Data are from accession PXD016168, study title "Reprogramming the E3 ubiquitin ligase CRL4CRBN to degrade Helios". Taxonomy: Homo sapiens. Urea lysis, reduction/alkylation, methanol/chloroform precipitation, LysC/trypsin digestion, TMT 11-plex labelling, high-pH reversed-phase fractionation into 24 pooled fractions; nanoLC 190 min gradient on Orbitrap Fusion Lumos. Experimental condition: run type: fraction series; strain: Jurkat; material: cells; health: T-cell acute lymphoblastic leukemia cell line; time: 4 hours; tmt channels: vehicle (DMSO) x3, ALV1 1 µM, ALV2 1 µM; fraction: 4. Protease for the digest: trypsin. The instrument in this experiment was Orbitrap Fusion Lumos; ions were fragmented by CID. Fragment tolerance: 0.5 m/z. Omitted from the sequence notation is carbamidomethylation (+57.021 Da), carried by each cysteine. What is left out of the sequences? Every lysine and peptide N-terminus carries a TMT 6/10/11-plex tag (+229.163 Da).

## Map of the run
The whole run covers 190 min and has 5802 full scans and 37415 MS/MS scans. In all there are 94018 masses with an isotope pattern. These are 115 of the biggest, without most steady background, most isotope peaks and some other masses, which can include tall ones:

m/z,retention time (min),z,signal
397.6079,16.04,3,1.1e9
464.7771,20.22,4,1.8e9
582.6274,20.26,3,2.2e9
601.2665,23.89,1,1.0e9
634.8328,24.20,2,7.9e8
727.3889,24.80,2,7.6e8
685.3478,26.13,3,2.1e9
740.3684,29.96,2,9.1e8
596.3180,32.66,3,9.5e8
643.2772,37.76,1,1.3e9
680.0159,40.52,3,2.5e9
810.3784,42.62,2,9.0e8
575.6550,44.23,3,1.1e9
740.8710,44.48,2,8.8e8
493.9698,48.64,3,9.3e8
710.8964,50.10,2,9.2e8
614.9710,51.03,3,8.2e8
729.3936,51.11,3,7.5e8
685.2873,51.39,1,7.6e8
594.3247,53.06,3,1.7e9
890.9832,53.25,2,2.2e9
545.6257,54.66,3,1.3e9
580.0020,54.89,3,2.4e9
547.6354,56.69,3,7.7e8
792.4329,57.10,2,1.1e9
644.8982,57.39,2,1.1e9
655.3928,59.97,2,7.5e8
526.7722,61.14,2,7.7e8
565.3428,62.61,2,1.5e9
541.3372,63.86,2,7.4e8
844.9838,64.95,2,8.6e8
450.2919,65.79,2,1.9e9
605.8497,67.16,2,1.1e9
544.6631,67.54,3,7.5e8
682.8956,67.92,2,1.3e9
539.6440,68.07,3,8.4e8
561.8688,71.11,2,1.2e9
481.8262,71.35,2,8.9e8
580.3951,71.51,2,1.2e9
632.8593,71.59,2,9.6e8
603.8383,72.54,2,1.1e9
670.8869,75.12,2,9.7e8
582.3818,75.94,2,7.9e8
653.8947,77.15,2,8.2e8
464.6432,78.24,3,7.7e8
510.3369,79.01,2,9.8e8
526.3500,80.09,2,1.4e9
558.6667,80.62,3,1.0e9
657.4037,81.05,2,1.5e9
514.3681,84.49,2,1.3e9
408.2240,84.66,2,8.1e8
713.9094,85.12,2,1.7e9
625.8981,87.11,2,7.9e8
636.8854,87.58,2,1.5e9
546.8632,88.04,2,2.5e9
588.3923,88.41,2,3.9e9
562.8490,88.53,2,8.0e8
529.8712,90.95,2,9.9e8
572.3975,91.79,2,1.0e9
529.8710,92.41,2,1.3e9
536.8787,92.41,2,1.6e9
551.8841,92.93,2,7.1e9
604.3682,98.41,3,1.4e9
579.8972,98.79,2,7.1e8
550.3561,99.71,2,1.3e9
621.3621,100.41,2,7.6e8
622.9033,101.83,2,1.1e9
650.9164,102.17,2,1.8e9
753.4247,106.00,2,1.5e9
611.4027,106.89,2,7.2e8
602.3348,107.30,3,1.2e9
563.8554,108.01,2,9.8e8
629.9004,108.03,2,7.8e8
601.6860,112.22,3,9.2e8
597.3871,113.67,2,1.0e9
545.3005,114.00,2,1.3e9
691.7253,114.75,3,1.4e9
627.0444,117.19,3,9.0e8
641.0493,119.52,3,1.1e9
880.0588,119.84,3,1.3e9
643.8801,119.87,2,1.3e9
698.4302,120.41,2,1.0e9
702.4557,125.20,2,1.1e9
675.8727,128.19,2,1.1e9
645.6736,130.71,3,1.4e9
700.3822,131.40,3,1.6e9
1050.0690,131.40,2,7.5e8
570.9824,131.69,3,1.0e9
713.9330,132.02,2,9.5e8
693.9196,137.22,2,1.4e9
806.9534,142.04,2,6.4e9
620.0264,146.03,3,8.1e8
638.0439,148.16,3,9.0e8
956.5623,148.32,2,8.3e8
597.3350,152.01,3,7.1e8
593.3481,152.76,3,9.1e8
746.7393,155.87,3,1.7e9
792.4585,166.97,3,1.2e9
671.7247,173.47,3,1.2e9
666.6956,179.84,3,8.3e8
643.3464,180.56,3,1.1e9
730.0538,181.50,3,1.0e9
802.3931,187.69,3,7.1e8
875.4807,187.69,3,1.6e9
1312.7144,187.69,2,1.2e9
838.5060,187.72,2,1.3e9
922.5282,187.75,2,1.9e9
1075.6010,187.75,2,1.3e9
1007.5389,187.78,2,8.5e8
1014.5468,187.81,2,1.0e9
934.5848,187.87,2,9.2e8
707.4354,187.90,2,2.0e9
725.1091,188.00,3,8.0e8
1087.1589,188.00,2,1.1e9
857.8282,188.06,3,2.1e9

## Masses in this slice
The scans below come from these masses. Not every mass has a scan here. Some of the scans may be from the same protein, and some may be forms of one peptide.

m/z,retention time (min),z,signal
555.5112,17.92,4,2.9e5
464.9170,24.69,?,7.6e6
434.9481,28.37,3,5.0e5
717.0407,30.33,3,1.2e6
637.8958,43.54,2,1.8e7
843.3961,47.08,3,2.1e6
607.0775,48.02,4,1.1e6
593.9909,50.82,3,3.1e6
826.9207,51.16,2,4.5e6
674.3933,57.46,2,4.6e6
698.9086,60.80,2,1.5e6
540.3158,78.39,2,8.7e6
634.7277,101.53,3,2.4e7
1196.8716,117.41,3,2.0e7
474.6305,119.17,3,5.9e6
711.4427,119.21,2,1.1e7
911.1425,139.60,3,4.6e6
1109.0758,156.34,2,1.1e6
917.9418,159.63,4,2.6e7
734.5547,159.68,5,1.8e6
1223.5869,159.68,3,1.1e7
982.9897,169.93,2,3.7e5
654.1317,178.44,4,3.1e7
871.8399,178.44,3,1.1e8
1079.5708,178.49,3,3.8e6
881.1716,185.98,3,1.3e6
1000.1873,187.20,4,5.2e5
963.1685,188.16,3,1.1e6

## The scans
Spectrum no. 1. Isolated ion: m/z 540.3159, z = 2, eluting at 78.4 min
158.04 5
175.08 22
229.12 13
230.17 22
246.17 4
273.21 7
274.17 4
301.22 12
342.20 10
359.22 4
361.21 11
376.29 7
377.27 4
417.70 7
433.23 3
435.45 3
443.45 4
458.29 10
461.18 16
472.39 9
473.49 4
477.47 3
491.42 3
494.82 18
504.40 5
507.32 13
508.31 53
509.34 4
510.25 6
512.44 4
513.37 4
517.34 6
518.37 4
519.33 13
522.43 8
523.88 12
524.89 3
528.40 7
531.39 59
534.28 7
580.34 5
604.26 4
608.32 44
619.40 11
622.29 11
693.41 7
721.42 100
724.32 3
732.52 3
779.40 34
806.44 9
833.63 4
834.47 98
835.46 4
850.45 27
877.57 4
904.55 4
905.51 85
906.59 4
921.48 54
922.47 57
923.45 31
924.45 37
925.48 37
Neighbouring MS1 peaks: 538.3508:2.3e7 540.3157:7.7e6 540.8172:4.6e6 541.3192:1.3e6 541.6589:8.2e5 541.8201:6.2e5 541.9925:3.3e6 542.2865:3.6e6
Call: ACFLLAR
Confidence in the match: near certain, 99%
Ion assignments:
175.08,y1
246.17,y2
359.22,y3
472.39,y4
619.40,y5
779.40,y6
301.22,b1
461.18,b2
608.32,b3
721.42,b4
834.47,b5
905.51,b6
158.04,y1-17
229.12,y2-17
342.20,y3-17
273.21,a1
433.23,a2
580.34,a3
693.41,a4
806.44,a5
531.39,precursor-18^2
473.49,y4 13C
835.46,b5 13C
906.59,b6 13C

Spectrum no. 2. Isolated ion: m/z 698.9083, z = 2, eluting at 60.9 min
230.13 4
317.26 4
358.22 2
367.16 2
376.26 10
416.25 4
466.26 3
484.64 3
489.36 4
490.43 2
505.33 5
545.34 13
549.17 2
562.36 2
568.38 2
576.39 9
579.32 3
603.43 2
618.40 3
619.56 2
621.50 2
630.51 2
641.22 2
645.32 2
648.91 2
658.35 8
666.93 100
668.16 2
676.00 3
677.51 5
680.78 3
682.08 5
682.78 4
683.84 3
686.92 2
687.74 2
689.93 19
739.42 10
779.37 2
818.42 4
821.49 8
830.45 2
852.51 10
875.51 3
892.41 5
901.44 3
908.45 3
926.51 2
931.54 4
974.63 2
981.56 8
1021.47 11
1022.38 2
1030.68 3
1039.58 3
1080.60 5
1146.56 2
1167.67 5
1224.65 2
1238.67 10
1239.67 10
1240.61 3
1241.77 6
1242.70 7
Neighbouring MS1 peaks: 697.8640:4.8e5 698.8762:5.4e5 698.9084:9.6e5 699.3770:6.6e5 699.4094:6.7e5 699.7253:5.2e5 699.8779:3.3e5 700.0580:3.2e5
Call: SVELYAEK
Confidence in the match: near certain, 99%
Ion assignments:
376.26,y1
505.33,y2
576.39,y3
739.42,y4
852.51,y5
981.56,y6
1080.60,y7
317.26,b1
416.25,b2
545.34,b3
658.35,b4
821.49,b5
892.41,b6
1021.47,b7
358.22,y1-18
689.93,precursor-18^2
1022.38,b7 13C

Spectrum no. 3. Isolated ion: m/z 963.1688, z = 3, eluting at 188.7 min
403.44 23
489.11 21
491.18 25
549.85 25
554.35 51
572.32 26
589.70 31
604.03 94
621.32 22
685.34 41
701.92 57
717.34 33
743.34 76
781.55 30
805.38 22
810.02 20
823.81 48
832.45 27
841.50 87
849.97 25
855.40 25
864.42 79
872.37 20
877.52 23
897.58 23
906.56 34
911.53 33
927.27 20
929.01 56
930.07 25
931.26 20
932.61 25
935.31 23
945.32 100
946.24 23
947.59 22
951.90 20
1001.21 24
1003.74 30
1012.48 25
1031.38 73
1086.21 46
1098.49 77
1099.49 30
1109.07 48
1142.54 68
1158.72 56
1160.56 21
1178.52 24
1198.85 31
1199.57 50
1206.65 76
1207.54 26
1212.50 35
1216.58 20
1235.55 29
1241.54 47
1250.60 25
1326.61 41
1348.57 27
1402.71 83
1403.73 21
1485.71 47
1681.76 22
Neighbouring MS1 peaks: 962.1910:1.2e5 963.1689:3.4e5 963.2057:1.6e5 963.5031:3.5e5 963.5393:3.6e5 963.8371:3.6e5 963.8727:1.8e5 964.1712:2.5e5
Call: VQDLFCSVGLNVNNPHFLIMQGR
Confidence in the match: near certain, 99%
Ion assignments:
491.18,y4
717.34,y6
864.42,y7
1098.49,y9
549.85,y9^2
1212.50,y10
1326.61,y11
855.40,y15^2
1158.72,y20^2
1216.58,y21^2
572.32,b3
685.34,b4
832.45,b5
1178.52,b8
1235.55,b9
781.55,b12^2
1012.48,b16^2
1086.21,b17^2
1142.54,b18^2
1199.57,b19^2
1160.56,b8-18
1099.49,y9 13C

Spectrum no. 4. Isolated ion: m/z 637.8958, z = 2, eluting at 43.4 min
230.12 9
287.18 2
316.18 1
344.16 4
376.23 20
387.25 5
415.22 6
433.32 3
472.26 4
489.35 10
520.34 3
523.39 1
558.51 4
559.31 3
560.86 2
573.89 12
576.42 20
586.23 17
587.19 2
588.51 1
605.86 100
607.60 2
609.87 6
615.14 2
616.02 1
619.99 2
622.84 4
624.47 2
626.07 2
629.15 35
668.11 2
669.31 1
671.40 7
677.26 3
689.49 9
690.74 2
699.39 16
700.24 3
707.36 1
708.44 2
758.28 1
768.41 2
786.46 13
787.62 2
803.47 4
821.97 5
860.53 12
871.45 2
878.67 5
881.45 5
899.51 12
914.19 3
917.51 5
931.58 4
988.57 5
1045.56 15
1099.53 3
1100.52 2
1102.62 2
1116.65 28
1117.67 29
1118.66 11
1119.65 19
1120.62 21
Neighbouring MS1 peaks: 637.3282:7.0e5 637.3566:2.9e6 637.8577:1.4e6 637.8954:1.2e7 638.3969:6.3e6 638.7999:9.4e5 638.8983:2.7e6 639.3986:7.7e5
Call: GGAGNISLK
Confidence in the match: near certain, 99%
Ion assignments:
376.23,y1
489.35,y2
576.42,y3
689.49,y4
803.47,y5
860.53,y6
931.58,y7
988.57,y8
287.18,b1
344.16,b2
415.22,b3
472.26,b4
586.23,b5
699.39,b6
786.46,b7
899.51,b8
768.41,b7-18
881.45,b8-18
316.18,a2
387.25,a3
629.15,precursor-18^2
587.19,b5 13C
700.24,b6 13C
787.62,b7 13C

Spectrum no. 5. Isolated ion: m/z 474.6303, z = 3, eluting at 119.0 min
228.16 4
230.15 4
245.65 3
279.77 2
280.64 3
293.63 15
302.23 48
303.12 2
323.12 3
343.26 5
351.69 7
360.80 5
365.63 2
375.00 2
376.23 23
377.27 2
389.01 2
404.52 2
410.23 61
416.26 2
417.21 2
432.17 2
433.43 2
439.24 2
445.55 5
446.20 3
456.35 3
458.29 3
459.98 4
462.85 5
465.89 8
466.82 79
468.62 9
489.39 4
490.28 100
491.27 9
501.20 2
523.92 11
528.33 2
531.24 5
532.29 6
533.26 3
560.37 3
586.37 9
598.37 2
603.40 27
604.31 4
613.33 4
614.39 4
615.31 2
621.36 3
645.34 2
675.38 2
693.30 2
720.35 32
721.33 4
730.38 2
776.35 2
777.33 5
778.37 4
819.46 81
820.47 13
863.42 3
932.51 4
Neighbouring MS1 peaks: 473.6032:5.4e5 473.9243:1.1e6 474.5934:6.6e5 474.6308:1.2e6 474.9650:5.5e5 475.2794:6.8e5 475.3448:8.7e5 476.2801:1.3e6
Call: YIDVVINK
Confidence in the match: near certain, 99%
Ion assignments:
376.23,y1
490.28,y2
603.40,y3
302.23,y3^2
621.36,b3
720.35,b4
819.46,b5
410.23,b5^2
932.51,b6
466.82,b6^2
523.92,b7^2
586.37,y3-17
468.62,precursor-18^3
377.27,y1 13C
491.27,y2 13C
604.31,y3 13C
721.33,b4 13C
820.47,b5 13C

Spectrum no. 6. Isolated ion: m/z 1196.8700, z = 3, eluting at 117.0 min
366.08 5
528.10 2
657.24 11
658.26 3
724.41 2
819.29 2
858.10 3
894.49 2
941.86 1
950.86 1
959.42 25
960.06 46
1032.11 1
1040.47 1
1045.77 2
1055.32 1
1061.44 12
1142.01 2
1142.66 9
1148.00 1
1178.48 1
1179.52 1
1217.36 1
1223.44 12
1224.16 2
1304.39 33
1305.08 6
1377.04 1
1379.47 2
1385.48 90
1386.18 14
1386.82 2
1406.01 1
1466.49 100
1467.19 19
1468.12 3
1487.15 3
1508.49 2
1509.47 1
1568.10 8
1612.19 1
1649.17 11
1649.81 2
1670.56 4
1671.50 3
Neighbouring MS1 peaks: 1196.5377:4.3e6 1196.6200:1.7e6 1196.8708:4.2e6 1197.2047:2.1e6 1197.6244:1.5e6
Call: no reliable match

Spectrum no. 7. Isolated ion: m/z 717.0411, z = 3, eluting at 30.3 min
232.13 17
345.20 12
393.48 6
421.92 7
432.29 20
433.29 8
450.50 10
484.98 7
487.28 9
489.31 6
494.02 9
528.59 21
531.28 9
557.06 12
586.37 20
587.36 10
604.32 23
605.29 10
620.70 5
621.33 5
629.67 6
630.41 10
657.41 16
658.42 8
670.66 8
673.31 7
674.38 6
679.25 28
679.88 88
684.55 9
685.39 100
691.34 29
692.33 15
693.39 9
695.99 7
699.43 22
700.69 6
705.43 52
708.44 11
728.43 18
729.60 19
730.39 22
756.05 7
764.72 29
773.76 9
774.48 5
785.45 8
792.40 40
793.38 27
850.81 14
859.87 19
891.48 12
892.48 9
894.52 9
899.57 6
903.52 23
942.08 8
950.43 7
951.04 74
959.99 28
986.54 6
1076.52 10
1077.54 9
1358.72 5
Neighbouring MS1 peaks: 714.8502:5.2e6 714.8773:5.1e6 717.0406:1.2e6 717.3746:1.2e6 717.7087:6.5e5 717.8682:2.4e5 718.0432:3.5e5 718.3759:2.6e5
Call: SAVVAAGGGSSGQVTSN(+0.98)GSIGR
Confidence in the match: near certain, 99%
Ion assignments:
232.13,y2
345.20,y3
432.29,y4
489.31,y5
604.32,y6
691.34,y7
792.40,y8
891.48,y9
1076.52,y11
487.28,b3
586.37,b4
657.41,b5
728.43,b6
785.45,b7
421.92,b8^2
899.57,b9
986.54,b10
679.25,b14^2
859.87,b18^2
959.99,b20^2
673.31,y7-18
950.43,b20-18^2
433.29,y4 13C
587.36,b4 13C
605.29,y6 13C
658.42,b5 13C
692.33,y7 13C
793.38,y8 13C
1077.54,y11 13C

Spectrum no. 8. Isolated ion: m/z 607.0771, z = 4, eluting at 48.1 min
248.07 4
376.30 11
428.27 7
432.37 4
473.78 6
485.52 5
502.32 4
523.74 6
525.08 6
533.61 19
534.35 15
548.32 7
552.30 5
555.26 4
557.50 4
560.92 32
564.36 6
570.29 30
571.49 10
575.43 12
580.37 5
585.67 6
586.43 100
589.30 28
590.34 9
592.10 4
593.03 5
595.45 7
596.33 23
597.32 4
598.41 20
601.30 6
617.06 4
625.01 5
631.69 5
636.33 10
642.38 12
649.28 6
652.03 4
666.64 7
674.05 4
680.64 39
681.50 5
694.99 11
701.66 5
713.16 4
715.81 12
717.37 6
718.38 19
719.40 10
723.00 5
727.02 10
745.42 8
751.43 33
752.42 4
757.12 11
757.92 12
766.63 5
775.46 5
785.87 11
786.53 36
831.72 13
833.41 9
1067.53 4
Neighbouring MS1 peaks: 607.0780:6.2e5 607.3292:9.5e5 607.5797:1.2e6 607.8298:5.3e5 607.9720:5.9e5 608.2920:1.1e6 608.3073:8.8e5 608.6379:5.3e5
Call: unassigned

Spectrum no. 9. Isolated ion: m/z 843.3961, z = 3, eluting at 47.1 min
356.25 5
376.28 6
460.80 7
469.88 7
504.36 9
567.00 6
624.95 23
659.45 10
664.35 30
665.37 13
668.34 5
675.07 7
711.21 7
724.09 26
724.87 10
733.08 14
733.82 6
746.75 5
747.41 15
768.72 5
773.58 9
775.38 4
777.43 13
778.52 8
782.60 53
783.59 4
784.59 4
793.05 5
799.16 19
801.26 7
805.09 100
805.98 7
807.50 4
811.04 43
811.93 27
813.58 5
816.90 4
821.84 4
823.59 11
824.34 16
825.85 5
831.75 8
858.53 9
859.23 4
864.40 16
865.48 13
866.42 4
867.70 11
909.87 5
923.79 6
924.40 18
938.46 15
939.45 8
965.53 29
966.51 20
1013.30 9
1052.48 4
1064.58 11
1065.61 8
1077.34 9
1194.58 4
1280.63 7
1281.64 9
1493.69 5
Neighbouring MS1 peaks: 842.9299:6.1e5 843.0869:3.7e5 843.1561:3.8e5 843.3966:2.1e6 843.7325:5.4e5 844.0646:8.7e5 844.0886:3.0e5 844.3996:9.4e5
Call: SEAGHASS(+79.97)PDSEVTSLCQK
Confidence in the match: likely, 80%
Could also be: SEAGHAS(+79.97)SPDSEVTSLCQK (long shot, 15%)
These differ only in where the modification sits.
Ion assignments, taking the likeliest candidate:
376.28,y1
504.36,y2
664.35,y3
777.43,y4
864.40,y5
965.53,y6
1064.58,y7
1280.63,y9
909.87,y14^2
711.21,b5
356.25,b5^2
624.95,b10^2
668.34,b11^2
733.08,b12^2
782.60,b13^2
1013.30,b17^2
1077.34,b18^2
938.46,b8-98
469.88,b8-98^2
659.45,b11-18^2
733.82,b13-98^2
773.58,b13-18^2
924.40,b16-18^2 or b16-17^2
811.04,precursor-98^3
665.37,y3 13C
778.52,y4 13C
939.45,b8-98 13C
966.51,y6 13C
1065.61,y7 13C

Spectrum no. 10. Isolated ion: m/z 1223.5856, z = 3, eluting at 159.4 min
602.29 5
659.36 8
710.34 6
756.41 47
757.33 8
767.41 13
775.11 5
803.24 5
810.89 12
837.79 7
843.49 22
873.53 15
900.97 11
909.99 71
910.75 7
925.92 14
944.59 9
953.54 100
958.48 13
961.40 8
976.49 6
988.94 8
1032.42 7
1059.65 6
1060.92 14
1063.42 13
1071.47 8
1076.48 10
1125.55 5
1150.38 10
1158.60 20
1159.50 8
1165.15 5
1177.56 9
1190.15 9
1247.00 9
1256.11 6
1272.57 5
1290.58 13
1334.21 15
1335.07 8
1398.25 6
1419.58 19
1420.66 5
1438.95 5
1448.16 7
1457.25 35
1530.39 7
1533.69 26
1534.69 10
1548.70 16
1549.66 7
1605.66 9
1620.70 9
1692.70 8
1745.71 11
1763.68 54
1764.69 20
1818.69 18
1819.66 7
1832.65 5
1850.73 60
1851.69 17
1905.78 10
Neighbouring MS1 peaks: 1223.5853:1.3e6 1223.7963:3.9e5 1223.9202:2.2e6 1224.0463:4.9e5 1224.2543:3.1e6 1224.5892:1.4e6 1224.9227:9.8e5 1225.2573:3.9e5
Call: ALSEEMADTLEEGSASPTSPDYSLDSPGPEK
Confidence in the match: near certain, 99%
Ion assignments:
602.29,y3
659.36,y4
756.41,y5
843.49,y6
958.48,y7
1071.47,y8
1158.60,y9
1533.69,y12
767.41,y12^2
1620.70,y13
810.89,y13^2
1818.69,y15
909.99,y15^2
1905.78,y16
953.54,y16^2
988.94,y17^2
1032.42,y18^2
1060.92,y19^2
1125.55,y20^2
1190.15,y21^2
961.40,b7
1076.48,b8
1177.56,b9
1290.58,b10
1419.58,b11
1548.70,b12
1605.66,b13
1692.70,b14
1763.68,b15
1850.73,b16
925.92,b16^2
1256.11,b22^2
1457.25,b26^2
900.97,y15-18^2
944.59,y16-18^2
1272.57,b10-18
1745.71,b15-18
873.53,b15-18^2
1059.65,b19-18^2
1448.16,b26-18^2
1247.00,y22^2 or b22-18^2
757.33,y5 13C
1420.66,b11 13C
1534.69,y12 13C
1549.66,b12 13C
1764.69,b15 13C
1819.66,y15 13C
1851.69,b16 13C

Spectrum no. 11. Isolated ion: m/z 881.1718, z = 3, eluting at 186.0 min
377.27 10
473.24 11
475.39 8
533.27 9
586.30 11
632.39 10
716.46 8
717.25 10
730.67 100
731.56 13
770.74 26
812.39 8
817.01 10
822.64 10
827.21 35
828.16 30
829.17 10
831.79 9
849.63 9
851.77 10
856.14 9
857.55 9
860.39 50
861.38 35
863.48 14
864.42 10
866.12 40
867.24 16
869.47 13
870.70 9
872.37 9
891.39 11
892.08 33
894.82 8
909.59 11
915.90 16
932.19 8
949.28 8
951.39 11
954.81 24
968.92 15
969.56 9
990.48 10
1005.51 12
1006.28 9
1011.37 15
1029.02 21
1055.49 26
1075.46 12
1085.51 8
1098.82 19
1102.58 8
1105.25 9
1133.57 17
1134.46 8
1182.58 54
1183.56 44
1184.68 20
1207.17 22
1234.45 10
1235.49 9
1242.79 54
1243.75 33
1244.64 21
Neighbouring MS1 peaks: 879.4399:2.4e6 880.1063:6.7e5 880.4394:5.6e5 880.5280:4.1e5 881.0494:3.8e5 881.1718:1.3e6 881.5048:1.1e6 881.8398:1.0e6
Call: FGVVLDEIKPSS(+27.99)APELQAVR
Confidence in the match: toss-up, 60%
Could also be: FGVVLDEIKPS(+27.99)SAPELQAVR (long shot, 20%)
These differ only in where the modification sits.
Ion assignments, taking the likeliest candidate:
473.24,y4
586.30,y5
812.39,y7
1085.51,y10
1182.58,y11
827.21,y13^2
891.39,y14^2
949.28,y15^2
1005.51,y16^2
1055.49,y17^2
377.27,b1
533.27,b3
632.39,b4
860.39,b6
1102.58,b8
730.67,b9^2
822.64,b11^2
915.90,b13^2
1234.45,b19^2
861.38,b6 13C
1183.56,y11 13C

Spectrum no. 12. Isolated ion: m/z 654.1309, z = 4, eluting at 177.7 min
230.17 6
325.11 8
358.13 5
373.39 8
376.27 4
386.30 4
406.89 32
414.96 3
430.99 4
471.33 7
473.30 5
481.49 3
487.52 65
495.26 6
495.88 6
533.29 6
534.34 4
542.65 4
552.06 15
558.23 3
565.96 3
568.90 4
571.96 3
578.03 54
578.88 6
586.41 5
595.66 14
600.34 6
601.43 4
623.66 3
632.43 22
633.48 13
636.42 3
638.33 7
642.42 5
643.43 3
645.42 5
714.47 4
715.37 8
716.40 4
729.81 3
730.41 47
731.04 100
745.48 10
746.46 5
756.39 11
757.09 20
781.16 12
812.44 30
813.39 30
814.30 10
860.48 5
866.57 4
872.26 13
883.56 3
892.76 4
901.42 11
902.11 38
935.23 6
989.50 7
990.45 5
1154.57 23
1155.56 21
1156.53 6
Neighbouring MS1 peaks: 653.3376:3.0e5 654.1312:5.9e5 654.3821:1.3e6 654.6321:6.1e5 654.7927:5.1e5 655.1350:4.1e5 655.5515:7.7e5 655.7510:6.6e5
Call: FGVVLDEIKPSSAPELQAVR
Confidence in the match: near certain, 99%
Ion assignments:
473.30,y4
586.41,y5
715.37,y6
358.13,y6^2
812.44,y7
406.89,y7^2
883.56,y8
1154.57,y11
578.03,y11^2
756.39,y12^2
935.23,y15^2
533.29,b3
632.43,b4
745.48,b5
860.48,b6
989.50,b7
552.06,b8^2
730.41,b9^2
901.42,b13^2
716.40,y6 13C
746.46,b5 13C
990.45,b7 13C
1155.56,y11 13C

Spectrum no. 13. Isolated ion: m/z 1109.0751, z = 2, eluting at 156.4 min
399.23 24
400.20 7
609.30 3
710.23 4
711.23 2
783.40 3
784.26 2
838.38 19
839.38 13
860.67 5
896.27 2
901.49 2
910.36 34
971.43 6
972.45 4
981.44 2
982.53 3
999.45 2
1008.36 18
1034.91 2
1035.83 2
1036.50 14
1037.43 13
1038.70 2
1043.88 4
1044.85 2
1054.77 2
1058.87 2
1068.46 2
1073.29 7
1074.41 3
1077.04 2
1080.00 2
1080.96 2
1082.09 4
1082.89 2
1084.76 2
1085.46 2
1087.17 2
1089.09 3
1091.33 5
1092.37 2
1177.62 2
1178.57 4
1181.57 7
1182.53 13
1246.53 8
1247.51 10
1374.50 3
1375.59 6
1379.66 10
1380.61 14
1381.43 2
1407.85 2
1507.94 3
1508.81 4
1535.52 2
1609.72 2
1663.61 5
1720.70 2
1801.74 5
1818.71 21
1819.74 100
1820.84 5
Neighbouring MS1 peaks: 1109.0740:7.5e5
Call: unassigned

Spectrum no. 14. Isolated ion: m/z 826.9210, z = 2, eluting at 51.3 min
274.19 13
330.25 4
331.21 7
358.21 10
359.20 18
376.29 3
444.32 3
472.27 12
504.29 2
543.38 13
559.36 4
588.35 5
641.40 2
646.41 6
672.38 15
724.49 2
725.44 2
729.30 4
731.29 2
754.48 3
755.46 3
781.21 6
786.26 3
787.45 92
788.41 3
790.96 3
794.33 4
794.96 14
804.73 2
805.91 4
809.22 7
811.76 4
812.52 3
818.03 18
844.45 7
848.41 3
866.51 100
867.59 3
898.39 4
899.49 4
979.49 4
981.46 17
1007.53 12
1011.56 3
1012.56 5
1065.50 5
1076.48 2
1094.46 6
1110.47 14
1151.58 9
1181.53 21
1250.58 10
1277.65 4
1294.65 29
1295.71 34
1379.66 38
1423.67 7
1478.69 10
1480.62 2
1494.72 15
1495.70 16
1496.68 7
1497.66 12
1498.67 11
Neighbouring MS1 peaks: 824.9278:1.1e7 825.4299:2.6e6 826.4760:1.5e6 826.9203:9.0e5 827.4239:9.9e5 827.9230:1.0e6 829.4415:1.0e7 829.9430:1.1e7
Call: ELAEDGYSGVEVR
Confidence in the match: near certain, 99%
Ion assignments:
274.19,y2
559.36,y5
646.41,y6
866.51,y8
981.46,y9
1110.47,y10
1181.53,y11
1294.65,y12
359.20,b1
472.27,b2
543.38,b3
672.38,b4
787.45,b5
844.45,b6
1007.53,b7
1094.46,b8
1151.58,b9
1250.58,b10
1379.66,b11
1478.69,b12
848.41,y8-18
1277.65,y12-17
1076.48,b8-18
331.21,a1
444.32,a2
979.49,a7
818.03,precursor-18^2
788.41,b5 13C
867.59,y8 13C

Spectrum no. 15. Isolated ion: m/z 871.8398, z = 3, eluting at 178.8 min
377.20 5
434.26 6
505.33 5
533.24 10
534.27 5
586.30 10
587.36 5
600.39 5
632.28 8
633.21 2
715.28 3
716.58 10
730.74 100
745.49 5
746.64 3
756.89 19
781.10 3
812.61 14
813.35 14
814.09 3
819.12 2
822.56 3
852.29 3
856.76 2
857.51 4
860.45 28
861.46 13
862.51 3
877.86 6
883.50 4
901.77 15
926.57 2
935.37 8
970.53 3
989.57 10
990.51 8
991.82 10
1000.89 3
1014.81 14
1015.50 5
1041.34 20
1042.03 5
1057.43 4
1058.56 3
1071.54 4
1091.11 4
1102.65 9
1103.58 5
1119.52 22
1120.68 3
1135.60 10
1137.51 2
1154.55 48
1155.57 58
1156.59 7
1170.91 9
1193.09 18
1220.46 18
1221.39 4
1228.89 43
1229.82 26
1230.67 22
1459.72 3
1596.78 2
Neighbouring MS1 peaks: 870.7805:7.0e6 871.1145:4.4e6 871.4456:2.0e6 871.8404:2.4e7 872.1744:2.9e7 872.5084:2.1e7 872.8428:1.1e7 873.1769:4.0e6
Same neutral mass as scan 12, at another charge. The peaks in common include scan 12's b6, b7, b9^2, b13^2, y5, y6, y8 and y11.
Call: FGVVLDEIKPSSAPELQAVR
Confidence in the match: near certain, 99%
Ion assignments:
586.30,y5
715.28,y6
883.50,y8
970.53,y9
1057.43,y10
1154.55,y11
756.89,y12^2
991.82,y16^2
1041.34,y17^2
1091.11,y18^2
1119.52,y19^2
377.20,b1
434.26,b2
533.24,b3
632.28,b4
745.49,b5
860.45,b6
989.57,b7
1102.65,b8
1459.72,b9
730.74,b9^2
822.56,b11^2
901.77,b13^2
1014.81,b15^2
1135.60,b17^2
1170.91,b18^2
1220.46,b19^2
1137.51,y11-17
505.33,a3
813.35,y13^2 or b11-18^2
633.21,b4 13C
746.64,b5 13C
861.46,b6 13C
990.51,b7 13C
1058.56,y10 13C
1103.58,b8 13C

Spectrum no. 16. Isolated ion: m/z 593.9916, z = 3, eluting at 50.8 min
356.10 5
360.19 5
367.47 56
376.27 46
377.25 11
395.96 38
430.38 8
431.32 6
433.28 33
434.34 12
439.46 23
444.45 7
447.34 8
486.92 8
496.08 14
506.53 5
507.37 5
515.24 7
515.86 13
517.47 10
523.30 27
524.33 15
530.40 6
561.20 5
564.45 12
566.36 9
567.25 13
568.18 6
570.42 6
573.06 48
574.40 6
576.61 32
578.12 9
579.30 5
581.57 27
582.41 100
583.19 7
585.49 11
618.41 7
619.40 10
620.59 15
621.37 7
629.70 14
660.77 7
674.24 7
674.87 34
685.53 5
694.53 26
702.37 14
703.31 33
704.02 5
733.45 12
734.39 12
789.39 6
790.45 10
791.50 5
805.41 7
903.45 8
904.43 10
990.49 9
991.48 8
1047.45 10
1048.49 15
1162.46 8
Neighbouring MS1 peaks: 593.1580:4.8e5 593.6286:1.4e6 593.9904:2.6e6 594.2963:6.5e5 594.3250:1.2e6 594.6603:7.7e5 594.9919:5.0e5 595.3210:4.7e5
Call: TLEESNSGPLM(+15.99)K
Confidence in the match: near certain, 99%
Ion assignments:
376.27,y1
523.30,y2
733.45,y4
367.47,y4^2
790.45,y5
395.96,y5^2
439.46,y6^2
702.37,b4
789.39,b5
903.45,b6
990.49,b7
1047.45,b8
573.06,b9^2
629.70,b10^2
703.31,b11^2
618.41,y3-18
619.40,y3-17
430.38,y6-18^2
486.92,b7-18^2
515.24,b8-18^2
496.08,b7^2 or y7^2
377.25,y1 13C
791.50,y5 13C

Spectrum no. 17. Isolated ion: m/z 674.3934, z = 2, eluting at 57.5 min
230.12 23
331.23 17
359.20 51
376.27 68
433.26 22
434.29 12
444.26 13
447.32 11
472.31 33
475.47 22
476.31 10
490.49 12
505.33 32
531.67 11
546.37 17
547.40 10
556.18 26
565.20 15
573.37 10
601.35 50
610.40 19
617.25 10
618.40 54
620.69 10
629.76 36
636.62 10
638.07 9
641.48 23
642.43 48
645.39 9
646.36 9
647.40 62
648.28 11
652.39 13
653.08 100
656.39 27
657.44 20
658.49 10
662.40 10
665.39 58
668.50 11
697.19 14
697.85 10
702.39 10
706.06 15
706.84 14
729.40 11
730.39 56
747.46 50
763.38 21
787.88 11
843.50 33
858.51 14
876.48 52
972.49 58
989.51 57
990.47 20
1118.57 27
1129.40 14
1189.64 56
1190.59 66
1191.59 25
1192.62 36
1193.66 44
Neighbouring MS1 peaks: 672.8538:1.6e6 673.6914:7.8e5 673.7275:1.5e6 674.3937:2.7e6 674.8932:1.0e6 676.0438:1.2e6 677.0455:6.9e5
Call: EIEELEK
Confidence in the match: very likely, 95%
Ion assignments:
376.27,y1
505.33,y2
618.40,y3
747.46,y4
876.48,y5
989.51,y6
359.20,b1
472.31,b2
601.35,b3
730.39,b4
843.50,b5
972.49,b6
729.40,y4-18
858.51,y5-18
331.23,a1
444.26,a2
573.37,a3
702.39,a4
665.39,precursor-18^2
990.47,y6 13C

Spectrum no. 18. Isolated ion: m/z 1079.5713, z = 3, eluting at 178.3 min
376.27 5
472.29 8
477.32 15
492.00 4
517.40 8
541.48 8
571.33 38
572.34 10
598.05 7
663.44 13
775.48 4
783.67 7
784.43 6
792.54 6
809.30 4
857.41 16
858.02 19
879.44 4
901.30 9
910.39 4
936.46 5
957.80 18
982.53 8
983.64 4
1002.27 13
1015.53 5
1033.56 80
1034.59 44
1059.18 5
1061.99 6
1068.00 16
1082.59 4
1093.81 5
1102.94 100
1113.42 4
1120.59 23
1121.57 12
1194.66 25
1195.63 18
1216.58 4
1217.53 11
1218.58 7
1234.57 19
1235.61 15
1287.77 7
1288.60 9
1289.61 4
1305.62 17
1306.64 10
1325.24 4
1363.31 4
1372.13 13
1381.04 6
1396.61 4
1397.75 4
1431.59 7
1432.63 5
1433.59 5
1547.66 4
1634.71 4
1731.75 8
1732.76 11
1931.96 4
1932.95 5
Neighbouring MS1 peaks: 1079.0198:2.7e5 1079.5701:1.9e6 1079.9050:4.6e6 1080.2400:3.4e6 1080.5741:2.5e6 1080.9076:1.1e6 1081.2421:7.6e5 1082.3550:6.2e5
Call: ELVPDQAVISDSTFSLANSPGSESVTK
Confidence in the match: near certain, 99%
Ion assignments:
376.27,y1
477.32,y2
663.44,y4
792.54,y5
879.44,y6
936.46,y7
1033.56,y8
517.40,y8^2
1120.59,y9
1234.57,y10
1305.62,y11
472.29,b2
571.33,b3
982.53,b7
541.48,b8^2
1194.66,b9
1396.61,b11
1731.75,b14
1931.96,b16
1002.27,b17^2
1059.18,b18^2
1102.94,b19^2
775.48,y5-17
1015.53,y8-18
1216.58,y10-18
1217.53,y10-17
1288.60,y11-17
857.41,b14-18^2
1372.13,b25-18^2 or b25-17^2
572.34,b3 13C
983.64,b7 13C
1034.59,y8 13C
1121.57,y9 13C
1195.63,b9 13C
1235.61,y10 13C
1289.61,y11-17 13C
1306.64,y11 13C
1397.75,b11 13C
1732.76,b14 13C
1932.95,b16 13C

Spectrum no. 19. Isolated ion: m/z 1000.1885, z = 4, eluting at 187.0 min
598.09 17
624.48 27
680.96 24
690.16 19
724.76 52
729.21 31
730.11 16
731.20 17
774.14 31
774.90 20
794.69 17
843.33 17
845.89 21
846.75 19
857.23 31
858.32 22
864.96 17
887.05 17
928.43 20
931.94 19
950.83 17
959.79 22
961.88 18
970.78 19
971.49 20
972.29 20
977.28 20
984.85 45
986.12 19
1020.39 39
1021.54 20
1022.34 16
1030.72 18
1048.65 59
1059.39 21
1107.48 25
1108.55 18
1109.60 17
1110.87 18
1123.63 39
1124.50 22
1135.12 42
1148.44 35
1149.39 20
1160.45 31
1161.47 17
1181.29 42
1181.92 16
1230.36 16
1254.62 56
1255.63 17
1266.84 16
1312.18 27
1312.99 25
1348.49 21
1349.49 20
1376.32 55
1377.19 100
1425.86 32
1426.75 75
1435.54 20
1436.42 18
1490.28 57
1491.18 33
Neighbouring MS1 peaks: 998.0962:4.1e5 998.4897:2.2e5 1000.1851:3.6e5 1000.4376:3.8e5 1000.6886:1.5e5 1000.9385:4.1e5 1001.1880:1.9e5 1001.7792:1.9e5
Call: LEITNCFPFPQHTEDDADFDEVQYQMEM(+15.99)M(+15.99)R
Confidence in the match: toss-up, 45%
Could also be: LEITNCFPFPQHTEDDADFDEVQYQM(+15.99)EM(+15.99)MR (long shot, 20%); LEITNCFPFPQHTEDDADFDEVQYQM(+15.99)EMM(+15.99)R (long shot, 20%)
These differ only in where the modification sits.
Ion assignments, taking the likeliest candidate:
598.09,y4
729.21,y5
857.23,y6
1020.39,y7
1148.44,y8
624.48,y9^2
970.78,y15^2
1107.48,b7
1425.86,b22^2
1230.36,y9-17
1376.32,b21^2 or y10
730.11,y5 13C
1021.54,y7 13C
1108.55,b7 13C
1149.39,y8 13C

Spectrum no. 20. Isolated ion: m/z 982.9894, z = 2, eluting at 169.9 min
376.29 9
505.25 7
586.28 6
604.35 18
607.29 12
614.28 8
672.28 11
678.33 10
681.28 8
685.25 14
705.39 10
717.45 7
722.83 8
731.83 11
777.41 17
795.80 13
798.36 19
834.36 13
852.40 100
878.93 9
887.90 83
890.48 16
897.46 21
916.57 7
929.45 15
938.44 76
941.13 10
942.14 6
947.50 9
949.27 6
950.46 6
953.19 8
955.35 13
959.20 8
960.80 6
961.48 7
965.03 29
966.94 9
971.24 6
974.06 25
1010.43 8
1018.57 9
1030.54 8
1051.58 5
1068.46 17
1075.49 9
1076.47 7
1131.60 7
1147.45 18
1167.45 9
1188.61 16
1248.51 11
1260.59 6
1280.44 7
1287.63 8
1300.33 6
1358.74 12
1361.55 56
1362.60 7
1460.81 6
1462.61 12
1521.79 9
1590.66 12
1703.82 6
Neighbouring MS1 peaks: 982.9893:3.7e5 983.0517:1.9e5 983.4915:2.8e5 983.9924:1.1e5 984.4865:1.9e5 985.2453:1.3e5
Call: MQDLDEDATLTQLATA
Confidence in the match: very likely, 85%
Ion assignments:
961.48,b6
1147.45,b8
1462.61,b11
1590.66,b12
1703.82,b13
604.35,y6 or b3
1248.51,y12 or b9
1361.55,y13 or b10
974.06,precursor-18^2

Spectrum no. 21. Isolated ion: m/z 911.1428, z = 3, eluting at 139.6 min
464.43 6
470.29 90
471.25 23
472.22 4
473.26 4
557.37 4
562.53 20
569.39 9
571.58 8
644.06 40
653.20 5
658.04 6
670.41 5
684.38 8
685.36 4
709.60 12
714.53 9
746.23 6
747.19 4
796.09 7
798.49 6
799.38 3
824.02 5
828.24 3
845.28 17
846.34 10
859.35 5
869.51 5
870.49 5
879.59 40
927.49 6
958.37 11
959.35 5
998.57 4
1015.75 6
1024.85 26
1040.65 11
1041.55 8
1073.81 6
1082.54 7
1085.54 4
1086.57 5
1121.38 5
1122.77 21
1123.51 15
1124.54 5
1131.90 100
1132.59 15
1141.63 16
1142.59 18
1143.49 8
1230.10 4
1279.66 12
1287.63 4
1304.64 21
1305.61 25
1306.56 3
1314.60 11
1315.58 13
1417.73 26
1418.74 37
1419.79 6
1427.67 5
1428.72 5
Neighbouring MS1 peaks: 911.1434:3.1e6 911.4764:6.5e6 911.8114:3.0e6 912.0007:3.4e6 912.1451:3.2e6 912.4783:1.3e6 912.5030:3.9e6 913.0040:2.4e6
Call: QAQLQELTYLN(+0.98)GGSENADVPVVR
Confidence in the match: likely, 65%
Could also be: QAQLQELTYLNGGSEN(+0.98)ADVPVVR (long shot, 5%)
These differ only in where the modification sits.
Ion assignments, taking the likeliest candidate:
470.29,y4
569.39,y5
684.38,y6
869.51,y8
998.57,y9
1085.54,y10
1142.59,y11
1314.60,y13
658.04,y13^2
1427.67,y14
714.53,y14^2
557.37,b3
670.41,b4
798.49,b5
927.49,b6
1040.65,b7
1141.63,b8
1304.64,b9
1417.73,b10
709.60,b10^2
824.02,b13^2
1024.85,b17^2
1131.90,b19^2
1287.63,b9-17
1122.77,b19-18^2
471.25,y4 13C
685.36,y6 13C
799.38,b5 13C
1041.55,b7 13C
1143.49,y11 13C
1428.72,y14 13C

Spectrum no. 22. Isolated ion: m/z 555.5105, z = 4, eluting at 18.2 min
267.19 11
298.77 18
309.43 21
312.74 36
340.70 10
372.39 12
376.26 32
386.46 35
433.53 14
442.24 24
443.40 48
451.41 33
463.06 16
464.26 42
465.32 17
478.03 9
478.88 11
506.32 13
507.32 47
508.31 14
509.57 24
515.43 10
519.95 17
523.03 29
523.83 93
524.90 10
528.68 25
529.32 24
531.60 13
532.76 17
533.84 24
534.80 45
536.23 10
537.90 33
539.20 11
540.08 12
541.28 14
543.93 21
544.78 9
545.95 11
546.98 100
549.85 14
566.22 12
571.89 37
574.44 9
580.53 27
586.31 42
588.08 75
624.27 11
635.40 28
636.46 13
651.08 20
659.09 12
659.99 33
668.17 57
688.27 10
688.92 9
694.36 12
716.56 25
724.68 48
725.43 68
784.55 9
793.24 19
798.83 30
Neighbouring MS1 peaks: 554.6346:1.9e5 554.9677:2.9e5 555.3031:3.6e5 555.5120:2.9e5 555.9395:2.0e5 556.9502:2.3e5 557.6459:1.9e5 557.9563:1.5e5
Call: PHCFNCGSEEHQMK
Confidence in the match: near certain, 99%
Ion assignments:
376.26,y1
507.32,y2
635.40,y3
451.41,y5^2
588.08,y8^2
668.17,y9^2
464.26,b2
624.27,b3
312.74,b3^2
443.40,b5^2
659.99,b9^2
571.89,b12^3
586.31,y12^3 or b8-18^2
724.68,y10^2 or b10^2
465.32,b2 13C
508.31,y2 13C
636.46,y3 13C

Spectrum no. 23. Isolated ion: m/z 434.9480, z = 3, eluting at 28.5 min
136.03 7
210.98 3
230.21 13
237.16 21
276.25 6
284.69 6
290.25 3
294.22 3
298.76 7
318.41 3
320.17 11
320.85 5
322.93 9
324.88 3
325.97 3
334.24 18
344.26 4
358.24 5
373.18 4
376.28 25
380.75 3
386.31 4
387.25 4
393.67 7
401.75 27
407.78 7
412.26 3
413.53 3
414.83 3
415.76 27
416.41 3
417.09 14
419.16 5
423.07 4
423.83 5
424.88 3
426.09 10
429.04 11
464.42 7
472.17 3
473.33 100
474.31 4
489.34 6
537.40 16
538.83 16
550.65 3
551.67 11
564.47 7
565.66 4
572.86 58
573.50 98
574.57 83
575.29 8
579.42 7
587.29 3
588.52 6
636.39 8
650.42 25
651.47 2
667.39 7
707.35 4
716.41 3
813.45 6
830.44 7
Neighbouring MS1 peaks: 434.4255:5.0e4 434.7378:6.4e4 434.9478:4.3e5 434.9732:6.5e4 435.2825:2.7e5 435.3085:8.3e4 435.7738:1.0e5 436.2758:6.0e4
Call: RPSPFLK
Confidence in the match: likely, 75%
Could also be: RSPPFLK (long shot, 10%)
Two adjacent residues could be the other way round.
Ion assignments, taking the likeliest candidate:
376.28,y1
489.34,y2
636.39,y3
386.31,b1
667.39,b4
334.24,b4^2
407.78,b5^2
401.75,y5-18^2
429.04,precursor-18^3

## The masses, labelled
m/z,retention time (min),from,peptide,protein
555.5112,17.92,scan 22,PHCFNCGSEEHQMK,ZCCHC8
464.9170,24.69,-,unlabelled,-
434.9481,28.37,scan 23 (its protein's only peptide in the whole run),RPSPFLK (uncertain),"ARHGAP39, if the peptide is right (rests on one peptide)"
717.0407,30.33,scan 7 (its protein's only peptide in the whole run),SAVVAAGGGSSGQVTSN(+0.98)GSIGR,CLPTM1 (rests on one peptide)
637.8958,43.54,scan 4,GGAGNISLK,POLA2
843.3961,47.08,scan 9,SEAGHASS(+79.97)PDSEVTSLCQK (site uncertain),ZCCHC8
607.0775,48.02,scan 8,unlabelled,-
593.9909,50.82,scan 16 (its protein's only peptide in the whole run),TLEESNSGPLM(+15.99)K,PPM1D (rests on one peptide)
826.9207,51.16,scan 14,ELAEDGYSGVEVR,RPS3
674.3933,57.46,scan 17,EIEELEK,SMC2 (or a close relative)
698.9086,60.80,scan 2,SVELYAEK,RPS3
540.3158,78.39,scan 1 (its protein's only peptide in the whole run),ACFLLAR,SH3TC1 (rests on one peptide)
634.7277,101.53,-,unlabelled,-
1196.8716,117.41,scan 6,unlabelled,-
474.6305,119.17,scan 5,YIDVVINK,KHDRBS3
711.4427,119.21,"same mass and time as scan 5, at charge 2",YIDVVINK,KHDRBS3
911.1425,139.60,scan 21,QAQLQELTYLN(+0.98)GGSENADVPVVR (uncertain),"KHDRBS3, if the peptide is right"
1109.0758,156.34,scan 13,unlabelled,-
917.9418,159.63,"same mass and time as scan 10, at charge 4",ALSEEMADTLEEGSASPTSPDYSLDSPGPEK,SASH3
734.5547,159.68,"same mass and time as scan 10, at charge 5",ALSEEMADTLEEGSASPTSPDYSLDSPGPEK,SASH3
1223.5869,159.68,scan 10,ALSEEMADTLEEGSASPTSPDYSLDSPGPEK,SASH3
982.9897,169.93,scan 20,MQDLDEDATLTQLATA,COPE
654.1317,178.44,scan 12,FGVVLDEIKPSSAPELQAVR,COPE
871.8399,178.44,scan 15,FGVVLDEIKPSSAPELQAVR,COPE
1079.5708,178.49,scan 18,ELVPDQAVISDSTFSLANSPGSESVTK,AKAP13
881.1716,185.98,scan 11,FGVVLDEIKPSS(+27.99)APELQAVR (uncertain),"COPE, if the peptide is right"
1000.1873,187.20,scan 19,LEITNCFPFPQHTEDDADFDEVQYQMEM(+15.99)M(+15.99)R (site uncertain),EIF3H
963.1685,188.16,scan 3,VQDLFCSVGLNVNNPHFLIMQGR,SMC2

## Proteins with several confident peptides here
- Scans 2 and 14: 2 peptides of Small ribosomal subunit protein uS3 (RPS3, P23396). These scans cover residues 28-40 and 83-90 of its 243 residues.
- Scans 3 and 17: 2 peptides of Structural maintenance of chromosomes protein 2 (SMC2, O95347). These scans cover residues 127-149 and 280-286 of its 1197 residues. 1 of the peptides could also come from a close relative.
- Scans 9 and 22: 2 peptides of Zinc finger CCHC domain-containing protein 8 (ZCCHC8, Q6NZY4). These scans cover residues 227-240 and 591-609 of its 707 residues.
- Scans 12, 15 and 20: 2 peptides of Coatomer subunit epsilon (COPE, O14579). These scans cover residues 66-85 and 172-187 of its 308 residues. Scan 11 may belong here too.